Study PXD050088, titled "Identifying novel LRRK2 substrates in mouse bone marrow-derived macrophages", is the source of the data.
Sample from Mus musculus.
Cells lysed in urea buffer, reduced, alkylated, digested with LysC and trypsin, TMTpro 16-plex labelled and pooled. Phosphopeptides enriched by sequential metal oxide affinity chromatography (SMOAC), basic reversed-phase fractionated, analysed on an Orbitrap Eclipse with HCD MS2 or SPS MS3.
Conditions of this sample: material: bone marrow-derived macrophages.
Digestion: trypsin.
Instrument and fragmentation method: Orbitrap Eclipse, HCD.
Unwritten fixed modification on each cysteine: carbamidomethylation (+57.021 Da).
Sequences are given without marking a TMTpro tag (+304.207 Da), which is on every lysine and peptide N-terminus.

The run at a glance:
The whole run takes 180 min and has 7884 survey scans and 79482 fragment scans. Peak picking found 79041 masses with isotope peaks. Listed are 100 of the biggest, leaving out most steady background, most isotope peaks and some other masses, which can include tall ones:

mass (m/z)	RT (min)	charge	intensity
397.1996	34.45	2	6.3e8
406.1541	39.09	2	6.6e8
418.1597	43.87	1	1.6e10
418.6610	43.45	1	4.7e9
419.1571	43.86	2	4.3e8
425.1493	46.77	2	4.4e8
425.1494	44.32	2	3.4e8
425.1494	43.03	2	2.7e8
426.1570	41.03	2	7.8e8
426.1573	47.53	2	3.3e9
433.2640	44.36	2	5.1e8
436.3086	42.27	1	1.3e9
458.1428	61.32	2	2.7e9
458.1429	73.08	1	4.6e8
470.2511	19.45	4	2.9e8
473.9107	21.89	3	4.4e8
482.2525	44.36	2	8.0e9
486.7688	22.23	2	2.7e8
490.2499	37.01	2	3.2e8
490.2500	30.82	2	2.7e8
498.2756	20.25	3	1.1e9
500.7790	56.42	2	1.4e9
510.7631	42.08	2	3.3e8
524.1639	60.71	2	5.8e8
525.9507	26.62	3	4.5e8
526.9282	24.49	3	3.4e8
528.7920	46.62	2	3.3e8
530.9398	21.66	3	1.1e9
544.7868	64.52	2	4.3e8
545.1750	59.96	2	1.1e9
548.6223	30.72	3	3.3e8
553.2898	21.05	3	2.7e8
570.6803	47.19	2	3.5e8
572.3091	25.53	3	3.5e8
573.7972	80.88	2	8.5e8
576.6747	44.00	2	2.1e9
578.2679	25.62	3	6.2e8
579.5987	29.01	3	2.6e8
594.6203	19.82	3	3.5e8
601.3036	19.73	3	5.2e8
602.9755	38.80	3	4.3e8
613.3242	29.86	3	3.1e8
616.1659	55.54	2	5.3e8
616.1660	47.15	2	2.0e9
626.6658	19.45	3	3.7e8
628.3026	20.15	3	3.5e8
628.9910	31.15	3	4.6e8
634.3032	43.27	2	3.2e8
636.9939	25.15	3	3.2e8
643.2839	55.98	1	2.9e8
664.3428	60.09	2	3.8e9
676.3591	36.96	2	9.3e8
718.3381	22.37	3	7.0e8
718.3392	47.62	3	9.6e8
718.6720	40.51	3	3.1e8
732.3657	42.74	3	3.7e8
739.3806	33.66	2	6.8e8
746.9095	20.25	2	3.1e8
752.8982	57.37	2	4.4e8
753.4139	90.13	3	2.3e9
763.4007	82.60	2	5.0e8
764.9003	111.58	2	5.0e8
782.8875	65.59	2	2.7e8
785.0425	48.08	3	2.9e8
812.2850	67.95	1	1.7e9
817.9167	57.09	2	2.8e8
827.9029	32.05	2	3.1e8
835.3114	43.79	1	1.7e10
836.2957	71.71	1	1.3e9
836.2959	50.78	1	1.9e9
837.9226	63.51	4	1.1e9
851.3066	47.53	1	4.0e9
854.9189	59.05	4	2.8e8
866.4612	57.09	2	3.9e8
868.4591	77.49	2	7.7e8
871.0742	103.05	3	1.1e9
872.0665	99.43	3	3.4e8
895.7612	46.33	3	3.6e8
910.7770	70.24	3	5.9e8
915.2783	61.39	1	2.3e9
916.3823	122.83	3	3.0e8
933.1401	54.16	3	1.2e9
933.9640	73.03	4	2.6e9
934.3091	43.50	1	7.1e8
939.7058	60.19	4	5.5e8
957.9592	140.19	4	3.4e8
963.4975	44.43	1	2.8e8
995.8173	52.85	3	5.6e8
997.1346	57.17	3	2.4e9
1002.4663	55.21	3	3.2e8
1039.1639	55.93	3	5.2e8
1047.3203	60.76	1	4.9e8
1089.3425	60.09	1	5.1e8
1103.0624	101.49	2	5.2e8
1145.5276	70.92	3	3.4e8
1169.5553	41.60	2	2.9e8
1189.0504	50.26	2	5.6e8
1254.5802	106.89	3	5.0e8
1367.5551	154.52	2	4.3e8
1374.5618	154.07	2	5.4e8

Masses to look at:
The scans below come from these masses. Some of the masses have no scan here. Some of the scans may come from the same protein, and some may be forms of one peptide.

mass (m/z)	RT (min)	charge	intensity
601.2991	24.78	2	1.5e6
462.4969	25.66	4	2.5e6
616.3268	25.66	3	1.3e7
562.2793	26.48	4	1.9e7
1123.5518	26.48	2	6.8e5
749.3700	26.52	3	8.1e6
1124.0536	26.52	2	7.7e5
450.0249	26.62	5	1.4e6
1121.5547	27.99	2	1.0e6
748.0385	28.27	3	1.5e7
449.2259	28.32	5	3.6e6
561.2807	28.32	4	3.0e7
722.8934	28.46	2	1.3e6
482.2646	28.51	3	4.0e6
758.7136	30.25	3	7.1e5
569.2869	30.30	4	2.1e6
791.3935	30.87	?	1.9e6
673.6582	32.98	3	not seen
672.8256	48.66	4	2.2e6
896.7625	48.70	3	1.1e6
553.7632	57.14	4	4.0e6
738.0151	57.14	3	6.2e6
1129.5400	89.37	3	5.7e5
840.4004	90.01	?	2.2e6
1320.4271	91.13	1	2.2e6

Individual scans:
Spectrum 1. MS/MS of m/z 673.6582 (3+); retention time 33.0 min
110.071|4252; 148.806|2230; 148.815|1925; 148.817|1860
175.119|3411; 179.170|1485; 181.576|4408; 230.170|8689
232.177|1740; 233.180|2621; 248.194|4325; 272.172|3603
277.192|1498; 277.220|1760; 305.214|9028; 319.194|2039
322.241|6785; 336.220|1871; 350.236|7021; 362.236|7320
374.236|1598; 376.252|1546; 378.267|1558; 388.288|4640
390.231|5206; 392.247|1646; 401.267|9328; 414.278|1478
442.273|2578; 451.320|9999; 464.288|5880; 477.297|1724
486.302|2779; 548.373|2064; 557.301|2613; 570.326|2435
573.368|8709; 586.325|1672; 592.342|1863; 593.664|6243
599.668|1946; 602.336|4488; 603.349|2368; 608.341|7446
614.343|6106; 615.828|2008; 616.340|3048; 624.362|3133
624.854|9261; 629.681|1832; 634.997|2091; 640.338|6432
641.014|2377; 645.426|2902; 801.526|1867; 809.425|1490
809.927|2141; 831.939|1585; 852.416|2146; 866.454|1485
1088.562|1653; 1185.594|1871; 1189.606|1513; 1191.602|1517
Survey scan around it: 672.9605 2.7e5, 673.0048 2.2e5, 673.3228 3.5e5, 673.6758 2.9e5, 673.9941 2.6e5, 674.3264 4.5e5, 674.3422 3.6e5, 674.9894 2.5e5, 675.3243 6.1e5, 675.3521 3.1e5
Fragment assignments: 110.071 imm H, 305.214 cleaved tag, 401.267 y4²⁺, 414.278 a1, 442.273 b1, 451.320 y1, 486.302 y6-H3PO4²⁺, 557.301 b2, 592.342 y8-H3PO4²⁺, 640.338 b3-H3PO4, 801.526 y4, 852.416 b5-H3PO4
Peptide call: HDT(ph)PDTS(ph)PPRK
Estimated confidence: high
Not ruled out: HDT(ph)PDT(ph)SPPRK [very low]

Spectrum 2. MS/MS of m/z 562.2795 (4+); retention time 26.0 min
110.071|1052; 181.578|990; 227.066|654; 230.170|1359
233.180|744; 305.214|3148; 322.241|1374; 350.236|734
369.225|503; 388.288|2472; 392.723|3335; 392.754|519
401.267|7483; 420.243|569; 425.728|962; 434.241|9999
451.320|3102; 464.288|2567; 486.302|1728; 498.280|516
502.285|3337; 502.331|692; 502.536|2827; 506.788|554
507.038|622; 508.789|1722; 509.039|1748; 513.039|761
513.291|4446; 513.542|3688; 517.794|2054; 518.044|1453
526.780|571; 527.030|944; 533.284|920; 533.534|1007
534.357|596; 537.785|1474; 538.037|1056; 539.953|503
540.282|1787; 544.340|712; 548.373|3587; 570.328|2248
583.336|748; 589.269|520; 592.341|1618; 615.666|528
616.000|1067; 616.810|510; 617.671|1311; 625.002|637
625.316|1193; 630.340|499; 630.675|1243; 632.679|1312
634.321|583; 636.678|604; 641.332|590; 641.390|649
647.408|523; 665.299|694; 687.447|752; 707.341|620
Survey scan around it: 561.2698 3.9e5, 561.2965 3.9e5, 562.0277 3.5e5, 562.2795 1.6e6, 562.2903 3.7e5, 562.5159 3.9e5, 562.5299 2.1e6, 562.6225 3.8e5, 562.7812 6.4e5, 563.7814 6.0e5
Fragment assignments: 110.071 imm H, 305.214 cleaved tag, 392.723 b4²⁺, 392.754 y4-NH3²⁺, 401.267 y4²⁺, 434.241 b5-H3PO4²⁺, 451.320 y1, 486.302 y6-H3PO4²⁺, 526.780 y6-NH3²⁺, 537.785 precursor-H3PO4⁴⁺, 538.037 precursor-H3PO4⁴⁺ iso1, 540.282 b7-H3PO4²⁺, 589.269 b7²⁺, 592.341 y8-H3PO4²⁺, 641.332 y8²⁺, 687.447 y3-NH3
Peptide call: ARHDT(ph)PDTS(ph)PPRK
Estimated confidence: moderate
Not ruled out: ARHDT(ph)PDT(ph)SPPRK [very low]

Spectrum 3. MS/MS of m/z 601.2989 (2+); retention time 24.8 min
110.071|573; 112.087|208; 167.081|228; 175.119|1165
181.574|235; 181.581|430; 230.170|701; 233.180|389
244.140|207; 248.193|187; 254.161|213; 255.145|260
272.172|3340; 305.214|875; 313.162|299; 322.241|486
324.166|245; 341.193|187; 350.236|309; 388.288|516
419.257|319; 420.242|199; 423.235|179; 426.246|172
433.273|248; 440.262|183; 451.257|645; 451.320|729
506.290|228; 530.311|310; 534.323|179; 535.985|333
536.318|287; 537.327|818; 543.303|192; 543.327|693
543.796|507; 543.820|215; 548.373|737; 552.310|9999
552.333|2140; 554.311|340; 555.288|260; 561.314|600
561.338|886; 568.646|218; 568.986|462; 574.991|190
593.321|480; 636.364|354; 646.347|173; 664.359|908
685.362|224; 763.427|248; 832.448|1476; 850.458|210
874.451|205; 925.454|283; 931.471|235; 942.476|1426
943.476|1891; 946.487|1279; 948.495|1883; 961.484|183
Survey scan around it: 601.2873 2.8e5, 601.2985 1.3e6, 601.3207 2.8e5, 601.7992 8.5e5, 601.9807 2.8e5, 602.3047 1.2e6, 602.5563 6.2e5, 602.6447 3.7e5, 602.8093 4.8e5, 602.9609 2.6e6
Fragment assignments: 112.087 imm R-NH3, 175.119 y1, 254.161 y2-H2O, 255.145 y2-NH3, 272.172 y2, 305.214 cleaved tag, 341.193 y3-H3PO4, 419.257 b1, 440.262 y4-H3PO4, 506.290 b2, 552.310 precursor-H3PO4²⁺, 593.321 b3, 636.364 a4, 646.347 b4-H2O, 664.359 b4, 685.362 y7-H3PO4, 763.427 b5, 832.448 b6-H3PO4
Peptide call: NSSAVS(ph)PR
Estimated confidence: very high
Not ruled out: none in contention

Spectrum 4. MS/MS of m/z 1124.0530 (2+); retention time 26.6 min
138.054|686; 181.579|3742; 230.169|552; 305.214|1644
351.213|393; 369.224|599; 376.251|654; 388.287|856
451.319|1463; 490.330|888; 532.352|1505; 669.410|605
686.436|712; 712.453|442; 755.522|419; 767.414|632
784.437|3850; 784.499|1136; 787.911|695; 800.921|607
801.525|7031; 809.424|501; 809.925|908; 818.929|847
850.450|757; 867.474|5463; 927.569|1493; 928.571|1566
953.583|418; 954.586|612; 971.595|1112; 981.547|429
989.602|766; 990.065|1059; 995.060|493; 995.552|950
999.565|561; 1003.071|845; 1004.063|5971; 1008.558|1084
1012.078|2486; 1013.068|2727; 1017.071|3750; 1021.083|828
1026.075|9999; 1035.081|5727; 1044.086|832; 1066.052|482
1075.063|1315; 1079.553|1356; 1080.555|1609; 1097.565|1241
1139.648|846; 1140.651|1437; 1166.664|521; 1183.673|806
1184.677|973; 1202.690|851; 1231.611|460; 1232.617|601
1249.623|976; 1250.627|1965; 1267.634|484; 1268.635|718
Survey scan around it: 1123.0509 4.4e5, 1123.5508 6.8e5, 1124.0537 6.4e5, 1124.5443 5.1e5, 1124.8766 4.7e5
Fragment assignments: 305.214 cleaved tag, 351.213 int(PPR), 376.251 b1, 451.319 y1, 532.352 b2, 669.410 b3, 767.414 b4-NH3, 784.437 b4, 784.499 y4-NH3, 801.525 y4, 867.474 b5-H3PO4, 971.595 y6-H3PO4, 1079.553 b7-H3PO4, 1080.555 b7-H3PO4 iso1, 1183.673 y8-H3PO4, 1184.677 y8-H3PO4 iso1
Peptide call: ARHDT(ph)PDTS(ph)PPRK with an M+1 precursor
Estimated confidence: moderate
Not ruled out: ARHDT(ph)PDT(ph)SPPRK with an M+1 precursor [very low]

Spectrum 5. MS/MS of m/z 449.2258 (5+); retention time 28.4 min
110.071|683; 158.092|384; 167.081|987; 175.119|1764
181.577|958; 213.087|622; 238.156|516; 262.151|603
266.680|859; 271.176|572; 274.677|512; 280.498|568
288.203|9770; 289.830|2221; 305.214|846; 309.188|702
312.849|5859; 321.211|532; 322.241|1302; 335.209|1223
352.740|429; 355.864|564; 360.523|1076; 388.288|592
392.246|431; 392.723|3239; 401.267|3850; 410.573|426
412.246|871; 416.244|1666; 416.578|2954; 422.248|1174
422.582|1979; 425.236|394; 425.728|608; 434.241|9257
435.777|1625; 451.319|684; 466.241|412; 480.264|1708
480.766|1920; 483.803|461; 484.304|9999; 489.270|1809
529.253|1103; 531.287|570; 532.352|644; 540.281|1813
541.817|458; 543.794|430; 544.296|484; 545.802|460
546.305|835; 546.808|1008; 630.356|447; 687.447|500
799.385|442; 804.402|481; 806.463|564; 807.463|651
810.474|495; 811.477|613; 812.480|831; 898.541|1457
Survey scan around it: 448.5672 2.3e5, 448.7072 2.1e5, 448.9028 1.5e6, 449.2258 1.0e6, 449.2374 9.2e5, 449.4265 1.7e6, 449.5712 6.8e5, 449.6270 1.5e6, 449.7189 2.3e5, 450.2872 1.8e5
Fragment assignments: 110.071 imm H, 262.151 b4³⁺, 266.680 b2²⁺, 305.214 cleaved tag, 335.209 b3²⁺, 352.740 y3²⁺, 355.864 y6³⁺, 392.723 b4²⁺, 401.267 y4²⁺, 434.241 b5-H3PO4²⁺, 435.777 y5-H3PO4²⁺, 451.319 y1, 484.304 y6-H3PO4²⁺, 532.352 b2, 540.281 b7-H3PO4²⁺, 541.817 y7-H3PO4²⁺, 687.447 y3-NH3
Peptide call: ARHDT(ph)PDPS(ph)PPRK
Estimated confidence: very high
Not ruled out: none in contention

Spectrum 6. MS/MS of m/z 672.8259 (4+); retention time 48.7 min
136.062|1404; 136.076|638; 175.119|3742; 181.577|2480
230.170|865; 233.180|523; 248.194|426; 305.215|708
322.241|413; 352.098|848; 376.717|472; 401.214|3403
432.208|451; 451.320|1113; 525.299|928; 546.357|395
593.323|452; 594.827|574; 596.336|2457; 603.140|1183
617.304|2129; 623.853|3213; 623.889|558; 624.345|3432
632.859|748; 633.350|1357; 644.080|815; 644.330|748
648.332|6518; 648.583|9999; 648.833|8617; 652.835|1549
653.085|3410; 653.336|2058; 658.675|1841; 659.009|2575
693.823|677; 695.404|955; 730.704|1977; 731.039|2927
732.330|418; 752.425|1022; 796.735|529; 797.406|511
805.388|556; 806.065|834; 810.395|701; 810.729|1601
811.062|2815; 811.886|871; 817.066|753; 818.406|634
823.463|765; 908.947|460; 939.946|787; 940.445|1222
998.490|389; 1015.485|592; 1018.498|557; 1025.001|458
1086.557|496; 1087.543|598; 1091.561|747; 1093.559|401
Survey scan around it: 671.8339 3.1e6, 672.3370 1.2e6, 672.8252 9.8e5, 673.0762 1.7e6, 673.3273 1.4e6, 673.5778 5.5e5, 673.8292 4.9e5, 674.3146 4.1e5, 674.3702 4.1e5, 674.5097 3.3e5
Fragment assignments: 136.076 imm Y, 175.119 y1, 305.215 cleaved tag, 401.214 y3, 525.299 b2, 596.336 b3, 617.304 y5-H3PO4, 648.332 precursor-H3PO4⁴⁺, 648.583 precursor-H3PO4⁴⁺ iso1, 648.833 precursor-H3PO4⁴⁺ iso2, 658.675 b16³⁺, 659.009 b16³⁺ iso1, 693.823 y12-H3PO4²⁺, 695.404 b4, 732.330 y6-H3PO4, 752.425 b5, 823.463 b6
Peptide call: GYAVGAQPRPSANREDFS(ph)PER
Estimated confidence: very high
Not ruled out: none in contention

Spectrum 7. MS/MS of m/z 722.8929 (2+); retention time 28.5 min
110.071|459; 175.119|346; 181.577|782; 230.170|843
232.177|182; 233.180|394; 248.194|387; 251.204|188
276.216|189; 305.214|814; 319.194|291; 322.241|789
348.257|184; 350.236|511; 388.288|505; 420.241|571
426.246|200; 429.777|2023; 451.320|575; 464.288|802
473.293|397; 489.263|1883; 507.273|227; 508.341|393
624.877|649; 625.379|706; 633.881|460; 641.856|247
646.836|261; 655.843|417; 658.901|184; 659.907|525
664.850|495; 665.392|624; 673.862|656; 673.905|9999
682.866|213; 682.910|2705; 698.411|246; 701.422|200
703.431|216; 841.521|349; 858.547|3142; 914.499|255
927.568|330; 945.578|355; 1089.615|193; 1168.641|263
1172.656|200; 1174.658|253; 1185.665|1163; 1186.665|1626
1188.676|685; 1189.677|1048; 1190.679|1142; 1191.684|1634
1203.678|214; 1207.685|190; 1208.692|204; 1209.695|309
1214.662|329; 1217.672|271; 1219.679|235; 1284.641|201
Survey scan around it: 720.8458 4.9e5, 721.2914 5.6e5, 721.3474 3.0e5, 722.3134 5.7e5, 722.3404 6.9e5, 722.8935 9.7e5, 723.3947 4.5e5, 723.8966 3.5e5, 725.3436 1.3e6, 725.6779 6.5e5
Fragment assignments: 305.214 cleaved tag, 420.241 b1, 429.777 y5²⁺, 451.320 y1, 464.288 y6-H3PO4²⁺, 489.263 b2-H3PO4, 508.341 y2, 673.905 precursor-H3PO4²⁺, 841.521 y5-NH3, 858.547 y5, 927.568 y6-H3PO4
Peptide call: DS(ph)PPRGK
Estimated confidence: very high
Not ruled out: none in contention

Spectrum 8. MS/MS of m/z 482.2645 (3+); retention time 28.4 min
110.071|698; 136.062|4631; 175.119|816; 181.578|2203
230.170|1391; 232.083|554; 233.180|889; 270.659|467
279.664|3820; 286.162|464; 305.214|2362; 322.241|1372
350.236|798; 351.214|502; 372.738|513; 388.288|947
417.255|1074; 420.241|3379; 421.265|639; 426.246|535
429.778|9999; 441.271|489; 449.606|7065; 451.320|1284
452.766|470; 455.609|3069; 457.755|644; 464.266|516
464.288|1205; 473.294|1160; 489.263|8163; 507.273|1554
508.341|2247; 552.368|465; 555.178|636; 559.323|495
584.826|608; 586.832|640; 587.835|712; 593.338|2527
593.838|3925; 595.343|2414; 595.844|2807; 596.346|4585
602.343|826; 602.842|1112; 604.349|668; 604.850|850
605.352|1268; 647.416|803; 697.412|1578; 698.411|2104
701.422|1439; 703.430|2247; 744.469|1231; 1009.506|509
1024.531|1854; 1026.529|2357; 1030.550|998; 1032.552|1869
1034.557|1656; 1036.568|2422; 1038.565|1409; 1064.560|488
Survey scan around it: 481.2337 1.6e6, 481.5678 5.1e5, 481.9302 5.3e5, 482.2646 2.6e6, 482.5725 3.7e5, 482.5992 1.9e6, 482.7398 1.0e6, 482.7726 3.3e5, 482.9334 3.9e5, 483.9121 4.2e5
The same neutral mass as scan 7, at another charge and at about the same time. Shared peaks include that scan's b1, y1, y2 and y5²⁺.
Fragment assignments: 305.214 cleaved tag, 351.214 int(PPR), 372.738 y4-NH3²⁺, 420.241 b1, 421.265 y5-NH3²⁺, 429.778 y5²⁺, 449.606 precursor-H3PO4³⁺, 451.320 y1, 464.288 y6-H3PO4²⁺, 489.263 b2-H3PO4, 508.341 y2, 647.416 y3-NH3, 744.469 y4-NH3
Peptide call: DS(ph)PPRGK
Estimated confidence: very high
Not ruled out: none in contention

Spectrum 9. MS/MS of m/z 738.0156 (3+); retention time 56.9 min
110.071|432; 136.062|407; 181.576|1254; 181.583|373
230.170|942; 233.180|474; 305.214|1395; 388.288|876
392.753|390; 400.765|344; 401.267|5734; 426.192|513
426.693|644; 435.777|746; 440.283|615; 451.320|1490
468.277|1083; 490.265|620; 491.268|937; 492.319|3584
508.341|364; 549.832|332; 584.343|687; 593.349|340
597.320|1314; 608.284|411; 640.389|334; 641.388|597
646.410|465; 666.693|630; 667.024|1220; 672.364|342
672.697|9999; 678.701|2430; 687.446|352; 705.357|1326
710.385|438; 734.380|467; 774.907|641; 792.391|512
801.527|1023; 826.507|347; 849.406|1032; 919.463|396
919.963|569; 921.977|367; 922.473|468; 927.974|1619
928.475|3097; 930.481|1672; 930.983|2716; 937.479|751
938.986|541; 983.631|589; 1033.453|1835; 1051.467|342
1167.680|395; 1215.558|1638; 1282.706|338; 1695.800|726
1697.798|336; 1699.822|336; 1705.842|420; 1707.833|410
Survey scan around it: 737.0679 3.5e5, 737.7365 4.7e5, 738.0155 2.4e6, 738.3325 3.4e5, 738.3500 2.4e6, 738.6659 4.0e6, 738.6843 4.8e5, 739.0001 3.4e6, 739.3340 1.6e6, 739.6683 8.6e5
Fragment assignments: 110.071 imm H, 305.214 cleaved tag, 392.753 y4-NH3²⁺, 401.267 y4²⁺, 435.777 y5-H3PO4²⁺, 440.283 a1, 451.320 y1, 468.277 b1, 492.319 y6-H3PO4²⁺, 549.832 y7-H3PO4²⁺, 597.320 b2, 687.446 y3-NH3, 705.357 precursor-H3PO4³⁺, 734.380 b3, 801.527 y4, 849.406 b4, 983.631 y6-H3PO4, 1033.453 b6-H3PO4
Peptide call: YEHDS(ph)DLS(ph)PPRK
Estimated confidence: very high
Not ruled out: none in contention

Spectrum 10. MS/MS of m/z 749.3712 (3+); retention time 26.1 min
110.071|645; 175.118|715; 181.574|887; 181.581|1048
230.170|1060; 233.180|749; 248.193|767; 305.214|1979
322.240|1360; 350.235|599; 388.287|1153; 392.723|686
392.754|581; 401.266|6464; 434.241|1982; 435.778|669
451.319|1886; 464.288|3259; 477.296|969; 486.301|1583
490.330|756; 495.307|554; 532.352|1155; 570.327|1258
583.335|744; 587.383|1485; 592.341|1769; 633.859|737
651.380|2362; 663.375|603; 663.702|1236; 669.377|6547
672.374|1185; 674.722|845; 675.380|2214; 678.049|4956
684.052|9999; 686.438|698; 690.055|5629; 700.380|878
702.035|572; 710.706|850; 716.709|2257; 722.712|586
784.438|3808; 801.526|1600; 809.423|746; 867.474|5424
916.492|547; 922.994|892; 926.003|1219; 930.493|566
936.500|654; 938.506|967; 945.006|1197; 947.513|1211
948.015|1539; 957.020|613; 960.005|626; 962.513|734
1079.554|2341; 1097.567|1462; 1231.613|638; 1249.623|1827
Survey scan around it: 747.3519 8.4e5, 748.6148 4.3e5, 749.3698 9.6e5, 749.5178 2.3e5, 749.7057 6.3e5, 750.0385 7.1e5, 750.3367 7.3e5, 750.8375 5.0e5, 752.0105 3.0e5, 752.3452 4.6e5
Compared with scan 1, the neutral mass is about 227.14 Da heavier. Shared peaks include scan 1's y1, y4 and y4²⁺. Shifted by that mass: scan 1's b2 to 784.438 (b4 here).
Fragment assignments: 110.071 imm H, 305.214 cleaved tag, 392.723 b4²⁺, 392.754 y4-NH3²⁺, 401.266 y4²⁺, 434.241 b5-H3PO4²⁺, 435.778 y5-H3PO4²⁺, 451.319 y1, 486.301 y6-H3PO4²⁺, 532.352 b2, 592.341 y8-H3PO4²⁺, 716.709 precursor-H3PO4³⁺, 784.438 b4, 801.526 y4, 867.474 b5-H3PO4, 1079.554 b7-H3PO4
Peptide call: ARHDT(ph)PDTS(ph)PPRK
Estimated confidence: very high
Not ruled out: none in contention

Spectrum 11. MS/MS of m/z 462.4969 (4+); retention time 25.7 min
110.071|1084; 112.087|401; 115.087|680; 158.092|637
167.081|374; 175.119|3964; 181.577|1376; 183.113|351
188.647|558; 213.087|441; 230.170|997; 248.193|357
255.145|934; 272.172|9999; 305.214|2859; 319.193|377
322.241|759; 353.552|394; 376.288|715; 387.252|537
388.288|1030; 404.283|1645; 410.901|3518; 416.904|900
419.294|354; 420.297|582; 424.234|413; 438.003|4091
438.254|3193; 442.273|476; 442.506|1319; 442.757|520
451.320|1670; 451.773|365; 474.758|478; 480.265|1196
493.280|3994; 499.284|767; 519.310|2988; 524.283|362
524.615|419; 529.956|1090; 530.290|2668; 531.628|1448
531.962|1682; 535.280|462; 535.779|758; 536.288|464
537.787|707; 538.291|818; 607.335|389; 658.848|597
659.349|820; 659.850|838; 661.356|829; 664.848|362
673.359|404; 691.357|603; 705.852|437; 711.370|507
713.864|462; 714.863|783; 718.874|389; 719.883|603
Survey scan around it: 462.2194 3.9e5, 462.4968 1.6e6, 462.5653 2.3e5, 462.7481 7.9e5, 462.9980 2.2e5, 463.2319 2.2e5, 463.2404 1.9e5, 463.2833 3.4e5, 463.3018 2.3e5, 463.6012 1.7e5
Fragment assignments: 112.087 imm R-NH3, 158.092 y1-NH3, 175.119 y1, 255.145 y2-NH3, 272.172 y2, 305.214 cleaved tag, 376.288 a1, 387.252 y4-H3PO4²⁺, 404.283 b1, 424.234 b5²⁺, 438.003 precursor-H3PO4⁴⁺, 438.254 precursor-H3PO4⁴⁺ iso1, 451.773 y5-H3PO4²⁺, 519.310 b2, 691.357 b4
Peptide call: VDGDREKS(ph)PR
Estimated confidence: very high
Not ruled out: none in contention

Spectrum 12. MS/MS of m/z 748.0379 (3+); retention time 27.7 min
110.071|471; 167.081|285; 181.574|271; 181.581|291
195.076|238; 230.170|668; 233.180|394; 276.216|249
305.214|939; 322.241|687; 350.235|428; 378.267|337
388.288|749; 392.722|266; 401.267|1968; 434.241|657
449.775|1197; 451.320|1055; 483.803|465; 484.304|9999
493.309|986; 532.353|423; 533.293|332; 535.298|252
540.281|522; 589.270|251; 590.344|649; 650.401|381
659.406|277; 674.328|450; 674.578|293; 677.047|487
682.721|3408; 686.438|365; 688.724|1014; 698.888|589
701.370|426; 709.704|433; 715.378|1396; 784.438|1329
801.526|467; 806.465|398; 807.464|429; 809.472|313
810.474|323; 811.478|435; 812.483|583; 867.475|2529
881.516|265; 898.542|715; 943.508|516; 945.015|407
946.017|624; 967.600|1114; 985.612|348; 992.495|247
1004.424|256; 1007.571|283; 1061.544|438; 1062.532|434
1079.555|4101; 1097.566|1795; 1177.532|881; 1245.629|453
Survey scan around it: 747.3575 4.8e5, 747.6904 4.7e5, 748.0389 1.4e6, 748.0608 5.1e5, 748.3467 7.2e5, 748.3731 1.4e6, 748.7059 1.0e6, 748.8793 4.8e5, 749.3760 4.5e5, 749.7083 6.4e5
Same neutral mass as scan 5, at another charge. Recurring here: that scan's b2, b4²⁺, y1 and y4²⁺.
Fragment assignments: 110.071 imm H, 305.214 cleaved tag, 392.722 b4²⁺, 401.267 y4²⁺, 434.241 b5-H3PO4²⁺, 451.320 y1, 484.304 y6-H3PO4²⁺, 532.353 b2, 533.293 y6²⁺, 540.281 b7-H3PO4²⁺, 589.270 b7²⁺, 590.344 y8-H3PO4²⁺, 715.378 precursor-H3PO4³⁺, 784.438 b4, 801.526 y4, 867.475 b5-H3PO4, 967.600 y6-H3PO4, 1079.555 b7-H3PO4, 1177.532 b7
Peptide call: ARHDT(ph)PDPS(ph)PPRK
Estimated confidence: very high
Not ruled out: none in contention

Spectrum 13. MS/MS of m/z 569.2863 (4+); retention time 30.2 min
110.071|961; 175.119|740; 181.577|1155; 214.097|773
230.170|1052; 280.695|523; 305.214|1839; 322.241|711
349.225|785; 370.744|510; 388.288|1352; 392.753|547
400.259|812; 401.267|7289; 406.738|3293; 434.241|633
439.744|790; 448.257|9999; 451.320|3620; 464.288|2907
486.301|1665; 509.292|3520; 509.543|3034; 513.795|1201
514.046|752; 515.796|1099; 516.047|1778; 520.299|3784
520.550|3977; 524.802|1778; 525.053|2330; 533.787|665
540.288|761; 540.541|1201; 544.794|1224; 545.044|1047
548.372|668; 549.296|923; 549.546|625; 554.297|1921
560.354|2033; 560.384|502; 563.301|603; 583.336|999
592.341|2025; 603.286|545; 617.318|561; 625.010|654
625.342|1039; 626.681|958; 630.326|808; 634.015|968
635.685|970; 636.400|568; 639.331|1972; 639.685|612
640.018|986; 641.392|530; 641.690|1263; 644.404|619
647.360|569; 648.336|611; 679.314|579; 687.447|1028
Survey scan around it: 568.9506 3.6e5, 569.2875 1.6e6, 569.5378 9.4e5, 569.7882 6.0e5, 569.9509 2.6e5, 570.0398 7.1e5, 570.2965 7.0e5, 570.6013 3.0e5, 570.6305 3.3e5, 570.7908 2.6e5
Fragment assignments: 110.071 imm H, 280.695 b2²⁺, 305.214 cleaved tag, 349.225 b3²⁺, 392.753 y4-NH3²⁺, 401.267 y4²⁺, 406.738 b4²⁺, 448.257 b5-H3PO4²⁺, 451.320 y1, 486.301 y6-H3PO4²⁺, 544.794 precursor-H3PO4⁴⁺, 545.044 precursor-H3PO4⁴⁺ iso1, 554.297 b7-H3PO4²⁺, 560.384 b2, 592.341 y8-H3PO4²⁺, 603.286 b7²⁺, 687.447 y3-NH3
Peptide call: VRHDT(ph)PDTS(ph)PPRK
Estimated confidence: high
Not ruled out: VRHDT(ph)PDT(ph)SPPRK [very low]

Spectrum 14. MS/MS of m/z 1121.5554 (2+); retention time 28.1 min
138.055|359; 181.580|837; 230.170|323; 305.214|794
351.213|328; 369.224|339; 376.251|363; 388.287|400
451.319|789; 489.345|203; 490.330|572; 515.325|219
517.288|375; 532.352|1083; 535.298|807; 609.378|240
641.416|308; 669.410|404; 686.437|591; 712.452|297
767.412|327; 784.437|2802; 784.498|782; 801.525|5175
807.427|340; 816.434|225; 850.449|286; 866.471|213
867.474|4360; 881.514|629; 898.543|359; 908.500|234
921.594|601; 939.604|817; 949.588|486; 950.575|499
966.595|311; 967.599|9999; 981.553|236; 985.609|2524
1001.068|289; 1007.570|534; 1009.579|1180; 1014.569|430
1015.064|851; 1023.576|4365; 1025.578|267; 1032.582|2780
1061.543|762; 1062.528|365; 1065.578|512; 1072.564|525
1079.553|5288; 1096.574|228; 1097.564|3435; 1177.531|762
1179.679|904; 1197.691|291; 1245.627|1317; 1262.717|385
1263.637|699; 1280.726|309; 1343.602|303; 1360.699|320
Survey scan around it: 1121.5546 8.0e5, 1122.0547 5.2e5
The same neutral mass as scan 12, in a different charge state and at about the same time. The peaks in common include that scan's b2, b4, b7, y1 and y4.
Fragment assignments: 305.214 cleaved tag, 351.213 int(PPR), 376.251 b1, 451.319 y1, 515.325 b2-NH3, 532.352 b2, 641.416 a3, 669.410 b3, 767.412 b4-NH3, 784.437 b4, 784.498 y4-NH3, 801.525 y4, 867.474 b5-H3PO4, 967.599 y6-H3PO4, 1065.578 y6, 1072.564 precursor-H3PO4²⁺, 1079.553 b7-H3PO4, 1177.531 b7, 1179.679 y8-H3PO4, 1343.602 b9-H3PO4, 1360.699 y9-H3PO4
Peptide call: ARHDT(ph)PDPS(ph)PPRK
Estimated confidence: very high
Not ruled out: none in contention

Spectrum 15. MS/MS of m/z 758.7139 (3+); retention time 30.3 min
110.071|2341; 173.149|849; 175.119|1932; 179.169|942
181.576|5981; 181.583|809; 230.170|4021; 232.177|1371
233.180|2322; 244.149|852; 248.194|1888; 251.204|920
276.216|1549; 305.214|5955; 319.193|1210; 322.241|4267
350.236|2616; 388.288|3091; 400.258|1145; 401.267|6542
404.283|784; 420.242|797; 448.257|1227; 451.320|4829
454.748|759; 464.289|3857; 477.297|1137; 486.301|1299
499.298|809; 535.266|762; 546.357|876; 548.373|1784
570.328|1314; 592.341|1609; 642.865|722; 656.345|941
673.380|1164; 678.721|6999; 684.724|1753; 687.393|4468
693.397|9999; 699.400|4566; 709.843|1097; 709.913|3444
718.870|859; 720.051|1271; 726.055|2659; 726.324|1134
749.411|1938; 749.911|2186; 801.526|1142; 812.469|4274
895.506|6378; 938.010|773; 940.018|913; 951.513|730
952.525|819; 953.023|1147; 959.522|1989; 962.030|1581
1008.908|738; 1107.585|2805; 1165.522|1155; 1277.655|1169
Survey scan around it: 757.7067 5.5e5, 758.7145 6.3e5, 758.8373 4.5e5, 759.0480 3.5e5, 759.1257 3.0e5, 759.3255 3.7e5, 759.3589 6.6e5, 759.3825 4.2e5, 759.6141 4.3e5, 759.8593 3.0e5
Against scan 1, the neutral mass is about 255.17 Da heavier. Recurring here: scan 1's y1, y4 and y4²⁺. Moved by the same mass: scan 1's b2 to 812.469 (b4 here).
Fragment assignments: 110.071 imm H, 305.214 cleaved tag, 401.267 y4²⁺, 404.283 b1, 448.257 b5-H3PO4²⁺, 451.320 y1, 486.301 y6-H3PO4²⁺, 592.341 y8-H3PO4²⁺, 726.055 precursor-H3PO4³⁺, 801.526 y4, 812.469 b4, 895.506 b5-H3PO4, 1107.585 b7-H3PO4
Peptide call: VRHDT(ph)PDTS(ph)PPRK
Estimated confidence: high
Not ruled out: VRHDT(ph)PDT(ph)SPPRK [very low]

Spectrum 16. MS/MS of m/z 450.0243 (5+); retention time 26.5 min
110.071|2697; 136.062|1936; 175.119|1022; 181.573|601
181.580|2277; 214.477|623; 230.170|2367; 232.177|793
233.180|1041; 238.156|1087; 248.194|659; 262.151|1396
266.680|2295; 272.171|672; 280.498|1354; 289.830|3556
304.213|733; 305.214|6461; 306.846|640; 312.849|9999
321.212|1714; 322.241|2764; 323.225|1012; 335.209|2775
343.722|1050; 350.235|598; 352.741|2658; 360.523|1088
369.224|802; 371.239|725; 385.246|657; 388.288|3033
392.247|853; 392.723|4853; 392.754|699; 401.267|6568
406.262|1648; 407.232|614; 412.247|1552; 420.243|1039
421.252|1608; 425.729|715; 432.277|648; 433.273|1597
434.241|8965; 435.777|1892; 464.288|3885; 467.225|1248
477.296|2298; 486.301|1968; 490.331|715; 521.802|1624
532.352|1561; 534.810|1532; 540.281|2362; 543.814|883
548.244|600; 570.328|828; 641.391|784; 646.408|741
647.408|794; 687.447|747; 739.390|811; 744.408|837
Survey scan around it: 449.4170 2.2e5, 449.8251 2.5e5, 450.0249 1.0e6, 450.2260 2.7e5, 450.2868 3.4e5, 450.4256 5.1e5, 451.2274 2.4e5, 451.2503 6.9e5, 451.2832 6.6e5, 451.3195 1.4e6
Same neutral mass as scan 10, in a different charge state and at about the same time. The peaks in common include that scan's b2, b4²⁺ and y4²⁺.
Fragment assignments: 110.071 imm H, 262.151 b4³⁺, 266.680 b2²⁺, 304.213 y2²⁺, 305.214 cleaved tag, 335.209 b3²⁺, 352.741 y3²⁺, 392.723 b4²⁺, 392.754 y4-NH3²⁺, 401.267 y4²⁺, 434.241 b5-H3PO4²⁺, 435.777 y5-H3PO4²⁺, 486.301 y6-H3PO4²⁺, 532.352 b2, 540.281 b7-H3PO4²⁺, 543.814 y7-H3PO4²⁺, 687.447 y3-NH3
Peptide call: ARHDT(ph)PDTS(ph)PPRK
Estimated confidence: high
Not ruled out: none in contention

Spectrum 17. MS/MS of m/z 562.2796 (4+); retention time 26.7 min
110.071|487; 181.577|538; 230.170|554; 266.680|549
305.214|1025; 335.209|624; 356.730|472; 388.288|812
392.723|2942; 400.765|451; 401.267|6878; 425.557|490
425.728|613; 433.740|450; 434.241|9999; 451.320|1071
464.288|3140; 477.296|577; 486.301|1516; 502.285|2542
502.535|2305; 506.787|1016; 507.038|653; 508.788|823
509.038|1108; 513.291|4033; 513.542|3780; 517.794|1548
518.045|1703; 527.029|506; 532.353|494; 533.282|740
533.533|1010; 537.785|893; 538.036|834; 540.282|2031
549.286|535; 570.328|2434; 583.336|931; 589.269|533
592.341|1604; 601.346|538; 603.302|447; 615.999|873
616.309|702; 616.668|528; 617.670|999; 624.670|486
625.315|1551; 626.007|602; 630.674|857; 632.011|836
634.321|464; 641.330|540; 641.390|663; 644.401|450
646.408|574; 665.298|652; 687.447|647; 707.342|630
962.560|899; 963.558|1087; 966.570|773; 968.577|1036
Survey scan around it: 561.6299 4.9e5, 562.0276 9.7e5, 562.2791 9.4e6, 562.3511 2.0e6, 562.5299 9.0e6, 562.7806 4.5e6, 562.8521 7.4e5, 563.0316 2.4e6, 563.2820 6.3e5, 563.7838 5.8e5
Same neutral mass as scan 10, at another charge. Recurring here: that scan's b2, b4²⁺, y1 and y4²⁺.
Fragment assignments: 110.071 imm H, 266.680 b2²⁺, 305.214 cleaved tag, 335.209 b3²⁺, 392.723 b4²⁺, 401.267 y4²⁺, 434.241 b5-H3PO4²⁺, 451.320 y1, 486.301 y6-H3PO4²⁺, 532.353 b2, 537.785 precursor-H3PO4⁴⁺, 538.036 precursor-H3PO4⁴⁺ iso1, 540.282 b7-H3PO4²⁺, 589.269 b7²⁺, 592.341 y8-H3PO4²⁺, 641.330 y8²⁺, 687.447 y3-NH3
Peptide call: ARHDT(ph)PDTS(ph)PPRK
Estimated confidence: high
Not ruled out: ARHDT(ph)PDT(ph)SPPRK [very low]

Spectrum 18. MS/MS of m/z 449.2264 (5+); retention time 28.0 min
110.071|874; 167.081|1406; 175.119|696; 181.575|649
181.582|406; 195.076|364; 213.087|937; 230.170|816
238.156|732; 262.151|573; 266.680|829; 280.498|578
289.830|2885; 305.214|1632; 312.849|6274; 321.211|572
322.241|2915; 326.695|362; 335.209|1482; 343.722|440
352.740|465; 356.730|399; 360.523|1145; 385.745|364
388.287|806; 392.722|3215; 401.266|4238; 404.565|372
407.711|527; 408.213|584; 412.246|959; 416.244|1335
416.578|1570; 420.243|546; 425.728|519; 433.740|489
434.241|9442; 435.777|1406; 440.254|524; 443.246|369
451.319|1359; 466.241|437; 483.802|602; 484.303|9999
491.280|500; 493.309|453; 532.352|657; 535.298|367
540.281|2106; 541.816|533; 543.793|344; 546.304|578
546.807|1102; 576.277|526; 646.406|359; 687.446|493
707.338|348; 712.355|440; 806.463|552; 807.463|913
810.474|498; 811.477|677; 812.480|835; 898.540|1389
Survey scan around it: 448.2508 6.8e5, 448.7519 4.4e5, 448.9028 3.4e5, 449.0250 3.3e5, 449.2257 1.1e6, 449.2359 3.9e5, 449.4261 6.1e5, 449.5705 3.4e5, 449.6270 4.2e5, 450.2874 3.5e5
Same precursor as scan 5 and at about the same time. Shared peaks include that scan's b2, b2²⁺, b3²⁺, b4²⁺, b4³⁺, y1, y3²⁺ and y4²⁺.
Fragment assignments: 110.071 imm H, 213.087 int(PD), 262.151 b4³⁺, 266.680 b2²⁺, 305.214 cleaved tag, 326.695 b3-NH3²⁺, 335.209 b3²⁺, 352.740 y3²⁺, 392.722 b4²⁺, 401.266 y4²⁺, 434.241 b5-H3PO4²⁺, 435.777 y5-H3PO4²⁺, 451.319 y1, 484.303 y6-H3PO4²⁺, 532.352 b2, 540.281 b7-H3PO4²⁺, 541.816 y7-H3PO4²⁺, 687.446 y3-NH3
Peptide call: ARHDT(ph)PDPS(ph)PPRK
Estimated confidence: very high
Not ruled out: none in contention

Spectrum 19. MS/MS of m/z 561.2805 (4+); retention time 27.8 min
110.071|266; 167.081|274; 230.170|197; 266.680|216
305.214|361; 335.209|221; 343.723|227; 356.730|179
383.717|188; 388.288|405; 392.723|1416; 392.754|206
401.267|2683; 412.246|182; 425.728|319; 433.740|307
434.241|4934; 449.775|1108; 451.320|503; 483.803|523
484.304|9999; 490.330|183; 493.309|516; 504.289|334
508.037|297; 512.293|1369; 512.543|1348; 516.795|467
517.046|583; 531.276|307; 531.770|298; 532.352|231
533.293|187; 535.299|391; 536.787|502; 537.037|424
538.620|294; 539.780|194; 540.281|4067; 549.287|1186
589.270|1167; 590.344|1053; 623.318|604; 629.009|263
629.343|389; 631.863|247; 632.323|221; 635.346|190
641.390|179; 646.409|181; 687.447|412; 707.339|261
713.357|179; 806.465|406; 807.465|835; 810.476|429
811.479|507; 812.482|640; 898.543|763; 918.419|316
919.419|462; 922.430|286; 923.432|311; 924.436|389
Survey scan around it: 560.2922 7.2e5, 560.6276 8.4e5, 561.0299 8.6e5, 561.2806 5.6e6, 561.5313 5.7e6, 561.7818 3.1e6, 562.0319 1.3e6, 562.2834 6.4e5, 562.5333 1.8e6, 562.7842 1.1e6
Same neutral mass as scan 5, in a different charge state. Recurring here: that scan's b2, b2²⁺, b3²⁺, b4²⁺, y1 and y4²⁺.
Fragment assignments: 110.071 imm H, 266.680 b2²⁺, 305.214 cleaved tag, 335.209 b3²⁺, 383.717 b4-H2O²⁺, 392.723 b4²⁺, 392.754 y4-NH3²⁺, 401.267 y4²⁺, 434.241 b5-H3PO4²⁺, 451.320 y1, 484.304 y6-H3PO4²⁺, 532.352 b2, 533.293 y6²⁺, 536.787 precursor-H3PO4⁴⁺, 537.037 precursor-H3PO4⁴⁺ iso1, 540.281 b7-H3PO4²⁺, 589.270 b7²⁺, 590.344 y8-H3PO4²⁺, 687.447 y3-NH3
Peptide call: ARHDT(ph)PDPS(ph)PPRK
Estimated confidence: very high
Not ruled out: none in contention

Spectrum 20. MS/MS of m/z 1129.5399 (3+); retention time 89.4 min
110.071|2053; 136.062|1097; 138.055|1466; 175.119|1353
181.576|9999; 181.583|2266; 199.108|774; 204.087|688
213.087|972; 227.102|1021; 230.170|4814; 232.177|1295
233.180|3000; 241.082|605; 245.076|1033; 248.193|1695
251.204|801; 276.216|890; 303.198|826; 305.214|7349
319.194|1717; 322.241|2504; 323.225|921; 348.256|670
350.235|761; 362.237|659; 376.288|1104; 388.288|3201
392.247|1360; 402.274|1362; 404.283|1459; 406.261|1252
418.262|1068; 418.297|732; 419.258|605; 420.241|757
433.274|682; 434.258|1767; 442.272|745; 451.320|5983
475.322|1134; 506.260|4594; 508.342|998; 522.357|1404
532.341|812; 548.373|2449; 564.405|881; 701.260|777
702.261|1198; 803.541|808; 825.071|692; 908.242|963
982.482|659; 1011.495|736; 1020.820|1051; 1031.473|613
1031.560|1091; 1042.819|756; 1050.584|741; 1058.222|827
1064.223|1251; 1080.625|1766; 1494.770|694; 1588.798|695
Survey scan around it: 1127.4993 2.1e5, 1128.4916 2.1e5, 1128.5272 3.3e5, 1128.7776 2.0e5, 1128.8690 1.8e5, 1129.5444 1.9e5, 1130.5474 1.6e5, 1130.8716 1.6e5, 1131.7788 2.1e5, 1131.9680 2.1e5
Fragment assignments: none
Peptide call: unassigned

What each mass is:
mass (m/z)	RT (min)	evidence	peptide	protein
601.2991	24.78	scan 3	NSSAVS(ph)PR	Bud13
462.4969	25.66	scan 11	VDGDREKS(ph)PR	Rbbp6
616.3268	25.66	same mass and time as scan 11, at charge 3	VDGDREKS(ph)PR	Rbbp6
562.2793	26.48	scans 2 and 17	ARHDT(ph)PDTS(ph)PPRK (site uncertain)	Bud13
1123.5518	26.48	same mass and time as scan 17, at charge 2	ARHDT(ph)PDTS(ph)PPRK (site uncertain)	Bud13
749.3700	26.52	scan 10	ARHDT(ph)PDTS(ph)PPRK	Bud13
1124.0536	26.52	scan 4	ARHDT(ph)PDTS(ph)PPRK with an M+1 precursor (site uncertain)	Bud13
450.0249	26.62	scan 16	ARHDT(ph)PDTS(ph)PPRK	Bud13
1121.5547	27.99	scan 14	ARHDT(ph)PDPS(ph)PPRK	Bud13
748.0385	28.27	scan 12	ARHDT(ph)PDPS(ph)PPRK	Bud13
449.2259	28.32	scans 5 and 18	ARHDT(ph)PDPS(ph)PPRK	Bud13
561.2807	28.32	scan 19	ARHDT(ph)PDPS(ph)PPRK	Bud13
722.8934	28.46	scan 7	DS(ph)PPRGK	Rbbp6
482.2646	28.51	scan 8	DS(ph)PPRGK	Rbbp6
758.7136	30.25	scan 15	VRHDT(ph)PDTS(ph)PPRK (site uncertain)	Bud13
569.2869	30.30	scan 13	VRHDT(ph)PDTS(ph)PPRK (site uncertain)	Bud13
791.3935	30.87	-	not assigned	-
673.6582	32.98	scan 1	HDT(ph)PDTS(ph)PPRK (site uncertain)	Bud13
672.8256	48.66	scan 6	GYAVGAQPRPSANREDFS(ph)PER	Rbbp6
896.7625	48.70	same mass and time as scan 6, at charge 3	GYAVGAQPRPSANREDFS(ph)PER	Rbbp6
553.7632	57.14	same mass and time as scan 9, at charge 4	YEHDS(ph)DLS(ph)PPRK	Bud13
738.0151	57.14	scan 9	YEHDS(ph)DLS(ph)PPRK	Bud13
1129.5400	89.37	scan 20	not assigned	-
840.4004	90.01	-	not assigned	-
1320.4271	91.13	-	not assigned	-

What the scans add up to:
- Scans 1, 2, 3, 4, 5, 9, 10, 12, 13, 14, 15, 16, 17, 18 and 19: 6 peptides of BUD13 homolog (Bud13, Q8R149). These scans cover residues 127-165, 246-253 and 337-348 of its 637 residues.
- Scans 6, 7, 8 and 11: 3 peptides of E3 ubiquitin-protein ligase RBBP6 (Rbbp6, P97868). These scans cover residues 845-865, 1046-1055 and 1500-1506 of its 1790 residues.